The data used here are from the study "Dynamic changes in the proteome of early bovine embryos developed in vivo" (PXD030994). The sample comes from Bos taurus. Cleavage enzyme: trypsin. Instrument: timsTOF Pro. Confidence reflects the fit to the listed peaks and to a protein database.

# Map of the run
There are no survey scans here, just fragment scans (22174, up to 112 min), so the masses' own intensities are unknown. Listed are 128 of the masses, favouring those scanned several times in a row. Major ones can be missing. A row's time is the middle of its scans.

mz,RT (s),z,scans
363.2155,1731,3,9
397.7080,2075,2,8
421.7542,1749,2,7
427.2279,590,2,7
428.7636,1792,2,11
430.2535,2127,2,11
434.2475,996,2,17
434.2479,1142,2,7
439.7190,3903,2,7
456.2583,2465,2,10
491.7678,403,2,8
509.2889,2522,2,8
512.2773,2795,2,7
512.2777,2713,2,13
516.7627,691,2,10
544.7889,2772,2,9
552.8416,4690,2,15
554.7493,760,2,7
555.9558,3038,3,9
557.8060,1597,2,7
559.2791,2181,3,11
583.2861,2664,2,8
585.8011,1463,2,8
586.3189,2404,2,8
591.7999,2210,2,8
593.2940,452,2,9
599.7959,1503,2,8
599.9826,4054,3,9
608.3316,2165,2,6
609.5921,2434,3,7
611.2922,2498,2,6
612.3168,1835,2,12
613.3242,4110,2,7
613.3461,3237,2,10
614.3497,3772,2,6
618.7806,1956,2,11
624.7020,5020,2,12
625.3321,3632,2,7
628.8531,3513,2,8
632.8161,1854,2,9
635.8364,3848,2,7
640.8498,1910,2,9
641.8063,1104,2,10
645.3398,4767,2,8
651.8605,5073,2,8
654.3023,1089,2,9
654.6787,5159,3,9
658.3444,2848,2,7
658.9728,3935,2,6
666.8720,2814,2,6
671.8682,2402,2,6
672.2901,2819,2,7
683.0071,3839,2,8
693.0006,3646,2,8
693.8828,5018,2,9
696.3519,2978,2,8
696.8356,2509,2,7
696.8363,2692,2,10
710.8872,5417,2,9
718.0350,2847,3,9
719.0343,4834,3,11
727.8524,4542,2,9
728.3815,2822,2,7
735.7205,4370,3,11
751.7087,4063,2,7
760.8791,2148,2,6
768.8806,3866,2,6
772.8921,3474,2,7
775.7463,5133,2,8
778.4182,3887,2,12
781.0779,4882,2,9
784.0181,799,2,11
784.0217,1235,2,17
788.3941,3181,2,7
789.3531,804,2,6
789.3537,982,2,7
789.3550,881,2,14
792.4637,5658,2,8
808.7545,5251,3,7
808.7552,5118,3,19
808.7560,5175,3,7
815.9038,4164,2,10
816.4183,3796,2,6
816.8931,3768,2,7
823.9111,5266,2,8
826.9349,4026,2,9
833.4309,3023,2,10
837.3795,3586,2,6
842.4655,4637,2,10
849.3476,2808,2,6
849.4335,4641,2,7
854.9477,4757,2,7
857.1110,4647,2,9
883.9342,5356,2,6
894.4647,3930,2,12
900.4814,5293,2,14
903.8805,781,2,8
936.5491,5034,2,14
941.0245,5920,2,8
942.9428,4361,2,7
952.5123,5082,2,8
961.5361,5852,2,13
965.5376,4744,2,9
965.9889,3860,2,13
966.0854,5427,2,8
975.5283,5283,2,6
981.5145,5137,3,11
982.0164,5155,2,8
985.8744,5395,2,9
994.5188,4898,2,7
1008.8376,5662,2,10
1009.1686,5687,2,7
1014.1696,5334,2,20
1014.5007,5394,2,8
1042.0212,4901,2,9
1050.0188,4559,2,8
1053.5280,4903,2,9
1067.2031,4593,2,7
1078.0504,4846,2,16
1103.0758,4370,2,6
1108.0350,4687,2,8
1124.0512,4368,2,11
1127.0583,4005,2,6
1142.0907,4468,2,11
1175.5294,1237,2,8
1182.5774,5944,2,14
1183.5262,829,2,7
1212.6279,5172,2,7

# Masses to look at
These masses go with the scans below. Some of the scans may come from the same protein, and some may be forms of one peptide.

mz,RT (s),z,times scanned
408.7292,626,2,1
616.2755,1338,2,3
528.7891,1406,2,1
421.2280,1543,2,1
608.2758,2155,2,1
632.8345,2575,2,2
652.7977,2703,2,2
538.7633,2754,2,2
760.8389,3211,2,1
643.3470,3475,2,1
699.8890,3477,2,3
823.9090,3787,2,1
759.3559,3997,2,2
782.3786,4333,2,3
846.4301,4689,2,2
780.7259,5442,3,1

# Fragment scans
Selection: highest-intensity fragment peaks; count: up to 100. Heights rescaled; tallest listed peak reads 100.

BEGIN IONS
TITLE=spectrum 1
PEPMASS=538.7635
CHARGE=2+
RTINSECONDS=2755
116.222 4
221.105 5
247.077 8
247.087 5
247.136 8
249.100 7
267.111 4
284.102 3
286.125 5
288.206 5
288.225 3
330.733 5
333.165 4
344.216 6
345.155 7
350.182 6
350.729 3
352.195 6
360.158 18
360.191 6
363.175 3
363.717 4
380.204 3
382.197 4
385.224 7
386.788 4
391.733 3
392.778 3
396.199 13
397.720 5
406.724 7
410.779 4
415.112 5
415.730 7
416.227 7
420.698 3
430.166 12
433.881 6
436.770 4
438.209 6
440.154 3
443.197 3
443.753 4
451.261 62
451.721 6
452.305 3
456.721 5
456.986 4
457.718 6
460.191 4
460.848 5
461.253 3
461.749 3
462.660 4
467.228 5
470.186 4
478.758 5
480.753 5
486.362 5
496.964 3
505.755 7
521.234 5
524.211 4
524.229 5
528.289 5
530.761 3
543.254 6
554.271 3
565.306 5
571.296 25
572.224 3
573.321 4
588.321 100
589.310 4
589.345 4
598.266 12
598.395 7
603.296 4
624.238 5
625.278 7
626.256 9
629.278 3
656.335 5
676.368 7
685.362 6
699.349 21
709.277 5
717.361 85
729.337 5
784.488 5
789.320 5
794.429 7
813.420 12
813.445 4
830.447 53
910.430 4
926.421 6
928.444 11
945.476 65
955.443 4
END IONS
Fragment annotation:
288.21	y2 +LR
451.26	y3 +Y
588.32	y4 +H
717.36	y5 +E
830.45	y6 +L
415.73	y6^2
945.48	y7 +D
247.08	b2 +MD
360.16	b3 +L
626.26	b5 +EH
789.32	b6 +Y
571.30	y4-17
699.35	y5-18
350.18	y5-18^2
813.42	y6-17
406.72	y6-18^2
928.44	y7-17
598.27	a5
543.25	LEHY internal
Candidate: MDLEHYLR
Est. probability: 0.99

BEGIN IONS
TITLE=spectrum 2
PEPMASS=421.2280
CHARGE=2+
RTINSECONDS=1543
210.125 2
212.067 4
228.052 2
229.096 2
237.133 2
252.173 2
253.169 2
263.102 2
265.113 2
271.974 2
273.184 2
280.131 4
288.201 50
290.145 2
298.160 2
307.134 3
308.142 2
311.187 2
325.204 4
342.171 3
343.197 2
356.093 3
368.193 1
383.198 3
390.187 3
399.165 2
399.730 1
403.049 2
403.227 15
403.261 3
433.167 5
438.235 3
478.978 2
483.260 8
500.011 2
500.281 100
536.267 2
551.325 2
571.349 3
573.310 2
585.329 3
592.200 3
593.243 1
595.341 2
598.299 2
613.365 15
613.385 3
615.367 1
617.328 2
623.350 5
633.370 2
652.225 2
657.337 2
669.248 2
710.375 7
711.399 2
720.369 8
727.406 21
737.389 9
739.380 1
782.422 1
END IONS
Fragment annotation:
288.20	y2 +LR
403.23	y3 +D
500.28	y4 +P
613.37	y5 +L
727.41	y6 +N
229.10	b2 +NN
342.17	b3 +L
483.26	y4-17
710.38	y6-17
212.07	b2-17
Candidate: NNLPDLR
Est. probability: 0.99

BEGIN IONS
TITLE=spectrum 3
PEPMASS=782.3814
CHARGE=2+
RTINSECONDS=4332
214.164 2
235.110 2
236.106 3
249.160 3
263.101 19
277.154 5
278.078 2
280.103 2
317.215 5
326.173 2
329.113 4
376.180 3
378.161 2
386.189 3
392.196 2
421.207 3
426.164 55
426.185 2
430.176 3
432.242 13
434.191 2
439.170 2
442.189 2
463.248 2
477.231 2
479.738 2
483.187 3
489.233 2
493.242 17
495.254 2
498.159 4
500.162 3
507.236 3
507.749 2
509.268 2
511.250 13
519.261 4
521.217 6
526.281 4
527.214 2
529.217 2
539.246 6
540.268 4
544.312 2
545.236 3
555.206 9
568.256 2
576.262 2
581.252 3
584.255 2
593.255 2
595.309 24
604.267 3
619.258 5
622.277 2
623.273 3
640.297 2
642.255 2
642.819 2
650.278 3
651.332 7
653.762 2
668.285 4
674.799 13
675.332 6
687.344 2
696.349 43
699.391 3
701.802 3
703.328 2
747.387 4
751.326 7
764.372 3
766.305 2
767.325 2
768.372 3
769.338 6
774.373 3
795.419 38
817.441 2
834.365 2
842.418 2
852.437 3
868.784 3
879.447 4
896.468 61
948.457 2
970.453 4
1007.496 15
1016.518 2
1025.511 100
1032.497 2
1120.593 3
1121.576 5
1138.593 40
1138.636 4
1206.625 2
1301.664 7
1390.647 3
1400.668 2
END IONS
Fragment annotation:
317.22	y3 +GLK
432.24	y4 +D
595.31	y5 +Y
696.35	y6 +T
795.42	y7 +V
896.47	y8 +T
1025.51	y9 +E
1138.59	y10 +I
1301.66	y11 +Y
651.33	y11^2
263.10	b2 +FD
426.16	b3 +Y
539.25	b4 +I
668.29	b5 +E
769.34	b6 +T
879.45	y8-17
1007.50	y9-18
1120.59	y10-18
1121.58	y10-17
642.82	y11-17^2
650.28	b5-18
751.33	b6-18
235.11	a2
511.25	a4
640.30	a5
249.16	YI-28 internal
277.15	YI internal
Candidate: FDYIETVTYDGLK
Est. probability: 0.99

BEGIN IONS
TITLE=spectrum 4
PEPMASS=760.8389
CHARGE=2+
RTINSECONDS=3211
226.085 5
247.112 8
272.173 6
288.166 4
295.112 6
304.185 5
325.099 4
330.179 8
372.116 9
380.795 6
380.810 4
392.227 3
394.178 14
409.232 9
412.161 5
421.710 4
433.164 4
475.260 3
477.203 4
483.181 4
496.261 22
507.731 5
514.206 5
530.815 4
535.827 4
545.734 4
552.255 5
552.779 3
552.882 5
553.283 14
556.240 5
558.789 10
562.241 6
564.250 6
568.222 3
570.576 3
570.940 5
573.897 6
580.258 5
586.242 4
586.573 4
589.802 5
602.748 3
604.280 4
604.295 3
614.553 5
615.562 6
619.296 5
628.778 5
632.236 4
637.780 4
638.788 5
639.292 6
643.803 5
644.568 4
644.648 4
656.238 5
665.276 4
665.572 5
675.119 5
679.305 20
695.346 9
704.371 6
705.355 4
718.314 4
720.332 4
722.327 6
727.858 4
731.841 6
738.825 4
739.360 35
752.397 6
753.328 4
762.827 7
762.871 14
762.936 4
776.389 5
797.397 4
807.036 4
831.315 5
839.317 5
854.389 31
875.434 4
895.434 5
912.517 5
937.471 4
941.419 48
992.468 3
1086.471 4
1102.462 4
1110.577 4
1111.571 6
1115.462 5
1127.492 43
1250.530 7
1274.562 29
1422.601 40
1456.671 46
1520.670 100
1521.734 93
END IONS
Fragment annotation:
272.17	y2 +PR
409.23	y3 +H
496.26	y4 +S
553.28	y5 +G
739.36	y6 +W
854.39	y7 +D
941.42	y8 +S
1127.49	y9 +W
564.25	y9^2
1274.56	y10 +F
637.78	y10^2
247.11	b2 +VM[+15.9949]
394.18	b3 +F
580.26	b4 +W
722.33	y6-17
628.78	y10-18^2
330.18	b3-64
562.24	b4-18
718.31	b6-64
1520.67	prec
568.22	M[+15.9949]FWS internal
Candidate: VM[+15.9949]FWSDWGSHPR
Est. probability: 0.99

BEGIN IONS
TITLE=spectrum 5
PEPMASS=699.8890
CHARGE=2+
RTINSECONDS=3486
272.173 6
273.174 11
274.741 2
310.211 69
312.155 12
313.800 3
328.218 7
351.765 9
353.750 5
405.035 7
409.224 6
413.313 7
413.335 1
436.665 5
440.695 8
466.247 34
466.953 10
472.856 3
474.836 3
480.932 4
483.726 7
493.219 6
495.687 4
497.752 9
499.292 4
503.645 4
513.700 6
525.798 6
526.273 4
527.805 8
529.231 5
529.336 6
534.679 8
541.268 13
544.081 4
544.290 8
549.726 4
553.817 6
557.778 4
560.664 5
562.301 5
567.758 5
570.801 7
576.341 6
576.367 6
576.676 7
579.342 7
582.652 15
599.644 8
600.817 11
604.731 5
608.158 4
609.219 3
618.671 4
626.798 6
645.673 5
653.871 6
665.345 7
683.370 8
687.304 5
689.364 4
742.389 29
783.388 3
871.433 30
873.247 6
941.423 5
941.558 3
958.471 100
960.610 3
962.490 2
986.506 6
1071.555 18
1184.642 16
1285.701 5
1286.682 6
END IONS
Fragment annotation:
272.17	y2 +PR
409.22	y3 +H
466.25	y4 +G
579.34	y5 +L
742.39	y6 +Y
871.43	y7 +E
958.47	y8 +S
1071.56	y9 +I
1184.64	y10 +L
1285.70	y11 +T
328.22	b3 +ITL
562.30	y5-17
310.21	b3-18
Candidate: ITLISEYLGHPR
Est. probability: 0.99

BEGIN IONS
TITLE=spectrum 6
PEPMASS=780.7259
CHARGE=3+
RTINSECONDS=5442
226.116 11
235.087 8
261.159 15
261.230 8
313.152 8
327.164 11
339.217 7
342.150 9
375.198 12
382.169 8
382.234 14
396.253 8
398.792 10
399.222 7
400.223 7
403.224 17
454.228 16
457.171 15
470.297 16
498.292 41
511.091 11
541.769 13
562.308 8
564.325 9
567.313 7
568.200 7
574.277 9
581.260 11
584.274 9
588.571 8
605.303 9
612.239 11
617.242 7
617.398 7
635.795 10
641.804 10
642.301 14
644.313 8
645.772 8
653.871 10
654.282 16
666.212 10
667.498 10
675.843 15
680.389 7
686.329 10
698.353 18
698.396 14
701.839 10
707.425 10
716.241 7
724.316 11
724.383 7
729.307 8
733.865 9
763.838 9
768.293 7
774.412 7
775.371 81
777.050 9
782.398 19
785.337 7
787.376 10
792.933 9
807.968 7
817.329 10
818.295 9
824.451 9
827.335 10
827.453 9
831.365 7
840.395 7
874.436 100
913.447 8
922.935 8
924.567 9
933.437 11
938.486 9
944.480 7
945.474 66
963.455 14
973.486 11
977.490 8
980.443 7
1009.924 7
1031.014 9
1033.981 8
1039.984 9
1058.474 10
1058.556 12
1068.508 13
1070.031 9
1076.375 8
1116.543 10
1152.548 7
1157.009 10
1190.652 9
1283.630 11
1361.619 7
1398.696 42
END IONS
Fragment annotation:
261.16	y2 +NK
375.20	y3 +N
775.37	y6 +DWV
874.44	y7 +V
945.47	y8 +A
1058.56	y9 +L
1398.70	y12 +PEN
399.22	b4
498.29	b5 +V
698.40	b7 +SI
827.45	b8 +E
1283.63	y11-18
567.31	b6-18
680.39	b7-18
470.30	a5
454.23	PENL internal
Candidate: EVLGVSIEDPENLAVDWVNNK
Est. probability: 0.99

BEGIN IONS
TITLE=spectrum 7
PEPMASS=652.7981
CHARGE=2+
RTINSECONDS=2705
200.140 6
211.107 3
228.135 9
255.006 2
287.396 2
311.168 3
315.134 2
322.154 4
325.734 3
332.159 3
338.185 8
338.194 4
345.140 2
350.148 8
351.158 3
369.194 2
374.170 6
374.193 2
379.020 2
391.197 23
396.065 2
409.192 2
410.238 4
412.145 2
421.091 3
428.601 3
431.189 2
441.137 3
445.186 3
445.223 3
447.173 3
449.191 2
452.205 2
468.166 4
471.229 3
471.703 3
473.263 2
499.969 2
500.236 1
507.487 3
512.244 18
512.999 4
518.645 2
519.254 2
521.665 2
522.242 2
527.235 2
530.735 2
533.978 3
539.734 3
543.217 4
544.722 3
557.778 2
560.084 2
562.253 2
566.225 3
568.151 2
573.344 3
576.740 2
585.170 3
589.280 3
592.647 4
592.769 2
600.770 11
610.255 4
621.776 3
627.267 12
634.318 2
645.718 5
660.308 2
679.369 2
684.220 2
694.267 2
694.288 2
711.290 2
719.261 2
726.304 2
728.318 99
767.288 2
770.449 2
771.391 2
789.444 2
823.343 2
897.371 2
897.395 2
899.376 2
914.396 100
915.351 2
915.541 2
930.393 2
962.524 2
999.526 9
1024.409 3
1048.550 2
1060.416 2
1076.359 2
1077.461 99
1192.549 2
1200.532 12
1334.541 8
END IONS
Fragment annotation:
338.19	y2 +YR
512.24	y4 +SS
627.27	y5 +D
728.32	y6 +T
914.40	y7 +W
1077.46	y8 +Y
228.14	b2 +NL
391.20	b3 +Y
711.29	y6-17
897.37	y7-17
449.19	y7-17^2
211.11	b2-17
374.17	b3-17
660.31	b5-18
200.14	a2
322.15	YW-28 internal
350.15	YW internal
566.23	YWTD internal
Candidate: NLYWTDSSYR
Est. probability: 0.99

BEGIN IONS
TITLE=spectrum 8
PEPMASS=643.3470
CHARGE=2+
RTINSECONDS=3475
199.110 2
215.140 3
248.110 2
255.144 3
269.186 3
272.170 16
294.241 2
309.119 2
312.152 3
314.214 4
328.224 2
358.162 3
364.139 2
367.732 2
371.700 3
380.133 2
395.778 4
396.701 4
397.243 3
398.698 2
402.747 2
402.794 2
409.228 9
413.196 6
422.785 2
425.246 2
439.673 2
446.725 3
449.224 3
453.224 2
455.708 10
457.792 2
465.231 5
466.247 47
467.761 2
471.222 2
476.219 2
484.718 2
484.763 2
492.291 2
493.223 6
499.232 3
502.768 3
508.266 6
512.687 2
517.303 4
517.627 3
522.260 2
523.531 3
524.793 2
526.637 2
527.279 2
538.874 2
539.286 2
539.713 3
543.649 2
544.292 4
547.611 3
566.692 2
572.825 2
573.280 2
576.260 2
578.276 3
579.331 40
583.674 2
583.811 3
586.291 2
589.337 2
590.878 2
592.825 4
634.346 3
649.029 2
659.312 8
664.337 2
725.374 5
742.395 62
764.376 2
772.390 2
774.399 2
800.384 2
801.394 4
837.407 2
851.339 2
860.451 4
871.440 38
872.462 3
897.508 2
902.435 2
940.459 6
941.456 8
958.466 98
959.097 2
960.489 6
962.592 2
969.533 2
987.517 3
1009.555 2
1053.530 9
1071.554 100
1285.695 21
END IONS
Against scan 5, this peptide measures about 113.08 Da lighter. Recurring here: that scan's y2, y3, y4, y5, y6, y7, y8 and y9. Moved by the same mass: scan 5's b3 to 215.14 (b2 here).
Fragment annotation:
272.17	y2 +PR
409.23	y3 +H
466.25	y4 +G
579.33	y5 +L
742.40	y6 +Y
371.70	y6^2
871.44	y7 +E
958.47	y8 +S
1071.55	y9 +I
592.83	y10^2 +L
215.14	b2 +TL
328.22	b3 +I
544.29	b5 +SE
255.14	y2-17
449.22	y4-17
725.37	y6-17
940.46	y8-18
941.46	y8-17
471.22	y8-17^2
1053.53	y9-18
527.28	y9-18^2
583.81	y10-18^2
397.24	b4-18
634.35	prec-18^2
493.22	ISEY internal
Candidate: TLISEYLGHPR
Est. probability: 0.99

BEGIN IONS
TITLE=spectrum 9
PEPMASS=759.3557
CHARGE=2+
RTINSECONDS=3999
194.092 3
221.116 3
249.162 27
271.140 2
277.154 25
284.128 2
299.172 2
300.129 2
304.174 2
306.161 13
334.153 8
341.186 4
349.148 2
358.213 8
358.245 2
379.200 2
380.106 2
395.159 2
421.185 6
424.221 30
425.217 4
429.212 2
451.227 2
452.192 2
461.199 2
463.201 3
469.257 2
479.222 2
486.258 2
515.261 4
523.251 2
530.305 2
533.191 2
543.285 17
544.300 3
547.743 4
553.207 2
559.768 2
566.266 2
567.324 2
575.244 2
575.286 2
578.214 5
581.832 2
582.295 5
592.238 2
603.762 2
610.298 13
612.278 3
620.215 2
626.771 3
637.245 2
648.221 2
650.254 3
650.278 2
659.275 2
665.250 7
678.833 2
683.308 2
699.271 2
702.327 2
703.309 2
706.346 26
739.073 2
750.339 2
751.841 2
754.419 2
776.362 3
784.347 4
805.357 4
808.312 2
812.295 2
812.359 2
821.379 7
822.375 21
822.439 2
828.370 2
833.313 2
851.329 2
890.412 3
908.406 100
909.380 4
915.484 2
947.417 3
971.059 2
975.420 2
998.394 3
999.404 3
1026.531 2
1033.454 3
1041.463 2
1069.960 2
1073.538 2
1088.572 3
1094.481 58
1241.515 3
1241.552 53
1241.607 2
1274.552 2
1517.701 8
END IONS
Fragment annotation:
358.21	y3 +NPK
486.26	y4 +Q
543.29	y5 +G
706.35	y6 +Y
821.38	y7 +D
908.41	y8 +S
1094.48	y9 +W
547.74	y9^2
1241.55	y10 +F
277.15	b2 +YL
424.22	b3 +F
610.30	b4 +W
812.36	b6 +SD
975.42	b7 +Y
1274.55	b10 +GQN
341.19	y3-17
890.41	y8-18
612.28	y10-18^2
249.16	a2
750.34	prec-18^2
1517.70	prec
300.13	GQN internal
306.16	FW-28 internal
334.15	FW internal
349.15	YGQ internal
421.19	FWS internal
Candidate: YLFWSDYGQNPK
Est. probability: 0.99

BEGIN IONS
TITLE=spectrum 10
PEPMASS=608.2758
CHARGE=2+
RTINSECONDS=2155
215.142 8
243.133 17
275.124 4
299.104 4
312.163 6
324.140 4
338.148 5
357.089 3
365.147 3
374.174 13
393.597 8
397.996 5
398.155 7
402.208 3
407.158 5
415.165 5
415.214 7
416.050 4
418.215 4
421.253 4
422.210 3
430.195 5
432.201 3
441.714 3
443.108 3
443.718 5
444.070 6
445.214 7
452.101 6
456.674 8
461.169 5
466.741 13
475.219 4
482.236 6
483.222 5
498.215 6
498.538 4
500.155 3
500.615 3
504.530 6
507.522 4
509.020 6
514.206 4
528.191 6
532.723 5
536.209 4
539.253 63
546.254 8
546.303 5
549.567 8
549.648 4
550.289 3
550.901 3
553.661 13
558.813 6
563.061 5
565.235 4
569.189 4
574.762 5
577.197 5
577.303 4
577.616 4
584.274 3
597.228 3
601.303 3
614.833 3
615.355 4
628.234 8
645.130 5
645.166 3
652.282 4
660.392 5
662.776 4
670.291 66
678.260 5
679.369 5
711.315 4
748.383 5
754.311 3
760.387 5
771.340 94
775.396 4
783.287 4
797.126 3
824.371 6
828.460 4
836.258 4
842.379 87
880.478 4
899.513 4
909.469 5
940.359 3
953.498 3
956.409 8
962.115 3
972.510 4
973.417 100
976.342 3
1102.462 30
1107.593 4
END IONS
Fragment annotation:
482.24	y4
539.25	y5 +G
670.29	y6 +M
771.34	y7 +T
842.38	y8 +A
973.42	y9 +M
1102.46	y10 +E
243.13	b2 +IE
374.17	b3 +M
445.21	b4 +A
546.25	b5 +T
652.28	y6-18
754.31	y7-17
824.37	y8-18
215.14	a2
365.15	GGYS internal
Candidate: IEMATMGGYSR
Est. probability: 0.99

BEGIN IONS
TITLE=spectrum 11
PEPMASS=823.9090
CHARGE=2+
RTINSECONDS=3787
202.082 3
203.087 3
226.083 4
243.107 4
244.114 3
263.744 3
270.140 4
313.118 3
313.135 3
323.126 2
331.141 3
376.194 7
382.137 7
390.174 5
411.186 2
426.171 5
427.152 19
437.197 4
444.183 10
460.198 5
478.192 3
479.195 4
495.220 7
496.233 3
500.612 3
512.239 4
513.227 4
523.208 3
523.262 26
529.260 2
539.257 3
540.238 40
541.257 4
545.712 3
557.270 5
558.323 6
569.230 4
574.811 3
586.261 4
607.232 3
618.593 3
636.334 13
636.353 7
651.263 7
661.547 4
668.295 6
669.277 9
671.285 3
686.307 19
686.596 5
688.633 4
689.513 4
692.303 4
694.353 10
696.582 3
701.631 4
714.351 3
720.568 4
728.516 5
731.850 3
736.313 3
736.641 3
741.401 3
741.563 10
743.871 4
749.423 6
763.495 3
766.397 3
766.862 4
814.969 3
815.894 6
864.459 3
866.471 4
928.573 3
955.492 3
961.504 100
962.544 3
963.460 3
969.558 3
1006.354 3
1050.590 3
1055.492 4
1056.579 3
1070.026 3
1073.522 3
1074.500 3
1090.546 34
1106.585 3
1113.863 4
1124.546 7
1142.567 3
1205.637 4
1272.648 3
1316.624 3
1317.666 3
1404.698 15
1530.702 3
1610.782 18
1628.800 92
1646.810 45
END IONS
Fragment annotation:
376.19	y3 +SNR
523.26	y4 +F
636.35	y5 +I
749.42	y6 +L
864.46	y7 +D
961.50	y8 +P
1090.55	y9 +E
1317.67	y11 +NI
1404.70	y12 +S
243.11	b2 +QN
444.18	b4 +SN
557.27	b5 +I
686.31	b6 +E
1124.55	b10
1073.52	y9-17
694.35	y12-17^2
226.08	b2-17
313.12	b3-17
426.17	b4-18
427.15	b4-17
539.26	b5-18
540.24	b5-17
668.30	b6-18
669.28	b6-17
1646.81	prec
202.08	NS internal
Candidate: QNSNIEPDLIFSNR
Est. probability: 0.99

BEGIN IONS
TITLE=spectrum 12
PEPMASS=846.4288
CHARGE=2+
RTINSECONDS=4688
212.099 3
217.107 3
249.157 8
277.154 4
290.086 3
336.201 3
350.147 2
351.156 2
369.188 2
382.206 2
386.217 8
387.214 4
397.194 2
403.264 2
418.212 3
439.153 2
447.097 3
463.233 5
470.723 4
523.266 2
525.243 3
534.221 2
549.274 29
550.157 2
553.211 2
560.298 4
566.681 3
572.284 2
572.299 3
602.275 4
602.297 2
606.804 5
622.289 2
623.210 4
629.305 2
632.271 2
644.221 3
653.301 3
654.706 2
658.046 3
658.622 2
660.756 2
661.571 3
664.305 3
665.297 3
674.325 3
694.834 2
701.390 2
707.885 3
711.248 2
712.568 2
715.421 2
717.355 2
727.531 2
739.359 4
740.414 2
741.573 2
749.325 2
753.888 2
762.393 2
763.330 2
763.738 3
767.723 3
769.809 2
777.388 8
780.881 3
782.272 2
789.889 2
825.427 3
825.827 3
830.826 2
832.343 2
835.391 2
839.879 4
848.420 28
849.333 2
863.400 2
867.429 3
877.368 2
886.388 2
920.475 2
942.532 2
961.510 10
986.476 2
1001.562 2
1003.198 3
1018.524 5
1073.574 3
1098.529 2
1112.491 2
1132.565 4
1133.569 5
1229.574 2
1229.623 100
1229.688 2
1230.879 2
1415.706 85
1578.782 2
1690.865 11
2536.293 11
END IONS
Fragment annotation:
386.22	y3 +PNR
549.27	y4 +Y
664.31	y5 +D
777.39	y6 +L
848.42	y7 +A
961.51	y8 +L
1018.52	y9 +G
1132.57	y10 +N
1229.62	y11 +P
1415.71	y12 +W
1578.78	y13 +Y
789.89	y13^2
277.15	b2 +IY
463.23	b3 +W
674.33	b5 +PN
369.19	y3-17
606.80	y11-17^2
780.88	y13-18^2
249.16	a2
350.15	YW internal
382.21	PNGL internal
1133.57	y10 isotope
Candidate: IYWPNGLALDYPNR
Est. probability: 0.99

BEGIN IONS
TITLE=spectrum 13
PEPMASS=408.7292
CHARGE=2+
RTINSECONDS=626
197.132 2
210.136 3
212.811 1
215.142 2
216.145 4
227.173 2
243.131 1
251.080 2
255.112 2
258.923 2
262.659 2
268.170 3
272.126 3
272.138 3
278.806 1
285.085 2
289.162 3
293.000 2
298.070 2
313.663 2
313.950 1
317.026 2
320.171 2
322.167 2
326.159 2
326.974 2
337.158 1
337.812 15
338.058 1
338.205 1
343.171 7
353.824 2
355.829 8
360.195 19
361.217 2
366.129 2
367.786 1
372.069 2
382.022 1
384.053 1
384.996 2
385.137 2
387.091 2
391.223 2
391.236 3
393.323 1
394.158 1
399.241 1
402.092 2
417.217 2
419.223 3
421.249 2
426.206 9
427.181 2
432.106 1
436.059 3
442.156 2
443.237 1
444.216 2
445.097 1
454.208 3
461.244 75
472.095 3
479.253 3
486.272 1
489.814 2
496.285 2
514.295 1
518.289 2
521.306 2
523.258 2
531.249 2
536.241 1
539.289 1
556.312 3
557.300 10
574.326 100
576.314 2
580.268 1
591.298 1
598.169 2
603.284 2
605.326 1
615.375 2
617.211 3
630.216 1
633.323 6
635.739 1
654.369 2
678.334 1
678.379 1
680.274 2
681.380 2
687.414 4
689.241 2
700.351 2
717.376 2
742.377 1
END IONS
Fragment annotation:
289.16	y2 +NR
360.20	y3 +A
461.24	y4 +T
574.33	y5 +I
687.41	y6 +I
243.13	b2 +EI
272.14	y2-17
343.17	y3-17
443.24	y4-18
444.22	y4-17
556.31	y5-18
557.30	y5-17
338.21	b3-18
215.14	a2
227.17	II internal
Candidate: EIITANR
Est. probability: 0.99

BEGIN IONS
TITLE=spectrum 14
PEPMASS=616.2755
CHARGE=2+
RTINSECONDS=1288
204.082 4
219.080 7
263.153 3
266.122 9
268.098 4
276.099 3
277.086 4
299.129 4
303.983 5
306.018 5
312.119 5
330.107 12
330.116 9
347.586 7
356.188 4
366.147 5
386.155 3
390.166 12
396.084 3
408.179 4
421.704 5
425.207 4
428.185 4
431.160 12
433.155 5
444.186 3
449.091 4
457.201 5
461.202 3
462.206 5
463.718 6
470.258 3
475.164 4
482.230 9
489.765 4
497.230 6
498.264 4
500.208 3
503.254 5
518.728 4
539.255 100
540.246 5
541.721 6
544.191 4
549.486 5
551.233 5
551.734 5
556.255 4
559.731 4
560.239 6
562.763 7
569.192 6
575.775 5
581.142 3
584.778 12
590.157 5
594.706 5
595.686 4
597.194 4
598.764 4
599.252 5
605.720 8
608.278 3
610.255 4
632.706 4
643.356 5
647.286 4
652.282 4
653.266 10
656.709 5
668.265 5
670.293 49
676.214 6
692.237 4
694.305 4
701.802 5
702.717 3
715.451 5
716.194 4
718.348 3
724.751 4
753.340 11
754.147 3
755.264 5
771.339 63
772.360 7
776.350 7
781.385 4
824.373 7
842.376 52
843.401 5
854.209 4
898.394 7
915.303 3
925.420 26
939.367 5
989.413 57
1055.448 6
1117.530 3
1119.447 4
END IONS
Relative to scan 10, this peptide measures about 16.00 Da heavier. Shared peaks include scan 10's y4, y5, y6, y7 and y8. Shifted by that mass: that scan's b3 to 390.17, b4 to 461.20, y9 to 989.41.
Fragment annotation:
425.21	y3 +YSR
482.23	y4 +G
539.26	y5 +G
670.29	y6 +M
771.34	y7 +T
842.38	y8 +A
989.41	y9 +M[+15.9949]
559.73	y10^2 +E
390.17	b3 +IEM[+15.9949]
461.20	b4 +A
408.18	y3-17
652.28	y6-18
653.27	y6-17
824.37	y8-18
219.08	M[+15.9949]A internal
Candidate: IEM[+15.9949]ATMGGYSR
Est. probability: 0.99

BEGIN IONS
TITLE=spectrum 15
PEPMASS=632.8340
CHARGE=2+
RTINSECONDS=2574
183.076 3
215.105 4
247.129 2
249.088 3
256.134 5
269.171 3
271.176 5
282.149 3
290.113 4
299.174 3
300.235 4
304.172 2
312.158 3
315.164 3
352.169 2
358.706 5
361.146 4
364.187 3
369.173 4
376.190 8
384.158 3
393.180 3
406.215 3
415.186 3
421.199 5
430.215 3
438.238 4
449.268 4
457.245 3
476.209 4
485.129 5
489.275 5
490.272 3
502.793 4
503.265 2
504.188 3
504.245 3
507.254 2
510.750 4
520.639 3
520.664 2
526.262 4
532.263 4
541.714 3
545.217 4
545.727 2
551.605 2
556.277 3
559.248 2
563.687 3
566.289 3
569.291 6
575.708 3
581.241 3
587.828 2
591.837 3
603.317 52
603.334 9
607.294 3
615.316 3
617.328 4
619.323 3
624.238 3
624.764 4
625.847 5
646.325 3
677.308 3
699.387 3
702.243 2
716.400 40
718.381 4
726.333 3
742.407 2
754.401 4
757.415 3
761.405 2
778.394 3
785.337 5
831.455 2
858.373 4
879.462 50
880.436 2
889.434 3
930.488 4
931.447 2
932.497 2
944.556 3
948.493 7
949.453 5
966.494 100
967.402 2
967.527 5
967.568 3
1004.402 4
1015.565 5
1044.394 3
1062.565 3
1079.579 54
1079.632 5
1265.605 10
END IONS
Fragment annotation:
376.19	y3 +NSR
489.28	y4 +L
603.32	y5 +N
716.40	y6 +I
358.71	y6^2
879.46	y7 +Y
966.49	y8 +S
1079.58	y9 +I
369.17	b4-17
271.18	a3
315.16	LNS internal
364.19	ISY internal
Candidate: GQISYINLNSR
Est. probability: 0.99

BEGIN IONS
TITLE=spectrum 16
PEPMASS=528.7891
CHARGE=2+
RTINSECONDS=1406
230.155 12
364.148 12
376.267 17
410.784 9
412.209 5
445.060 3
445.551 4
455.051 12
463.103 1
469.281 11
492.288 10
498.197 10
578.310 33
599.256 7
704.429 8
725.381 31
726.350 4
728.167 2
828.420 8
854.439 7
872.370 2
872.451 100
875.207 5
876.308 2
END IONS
Fragment annotation:
578.31	y5
725.38	y6 +F
872.45	y7 +F
854.44	y7-18
Candidate: AIFFSDTKK
Est. probability: 0.90

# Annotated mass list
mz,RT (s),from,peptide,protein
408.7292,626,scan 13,EIITANR,LRP2
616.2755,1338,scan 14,IEM[+15.9949]ATMGGYSR,LRP2
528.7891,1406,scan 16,AIFFSDTKK,LRP2
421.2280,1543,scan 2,NNLPDLR,LRP2
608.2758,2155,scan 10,IEMATMGGYSR,LRP2
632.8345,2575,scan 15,GQISYINLNSR,LRP2
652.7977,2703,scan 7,NLYWTDSSYR,LRP2
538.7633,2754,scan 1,MDLEHYLR,LRP2
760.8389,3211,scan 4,VM[+15.9949]FWSDWGSHPR,LRP2
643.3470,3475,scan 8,TLISEYLGHPR,LRP2
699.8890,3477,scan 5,ITLISEYLGHPR,LRP2
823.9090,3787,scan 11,QNSNIEPDLIFSNR,LRP2
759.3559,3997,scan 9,YLFWSDYGQNPK,LRP2
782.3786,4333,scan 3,FDYIETVTYDGLK,LRP2
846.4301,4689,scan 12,IYWPNGLALDYPNR,LRP2
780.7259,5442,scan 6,EVLGVSIEDPENLAVDWVNNK,LRP2

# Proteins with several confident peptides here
- Scans 1, 2, 3, 4, 5, 6, 7, 8, 9, 10, 11, 12, 13, 14, 15 and 16: 15 peptides of Low-density lipoprotein receptor-related protein 2 (LRP2, F1N6H1). These scans cover residues 461-481, 503-514, 579-591, 755-763, 777-783, 798-807, 1567-1578, 1597-1610, 1996-2002, 2199-2210, 2440-2450, 2528-2538, 2574-2581 and 3189-3202 of its 4649 residues.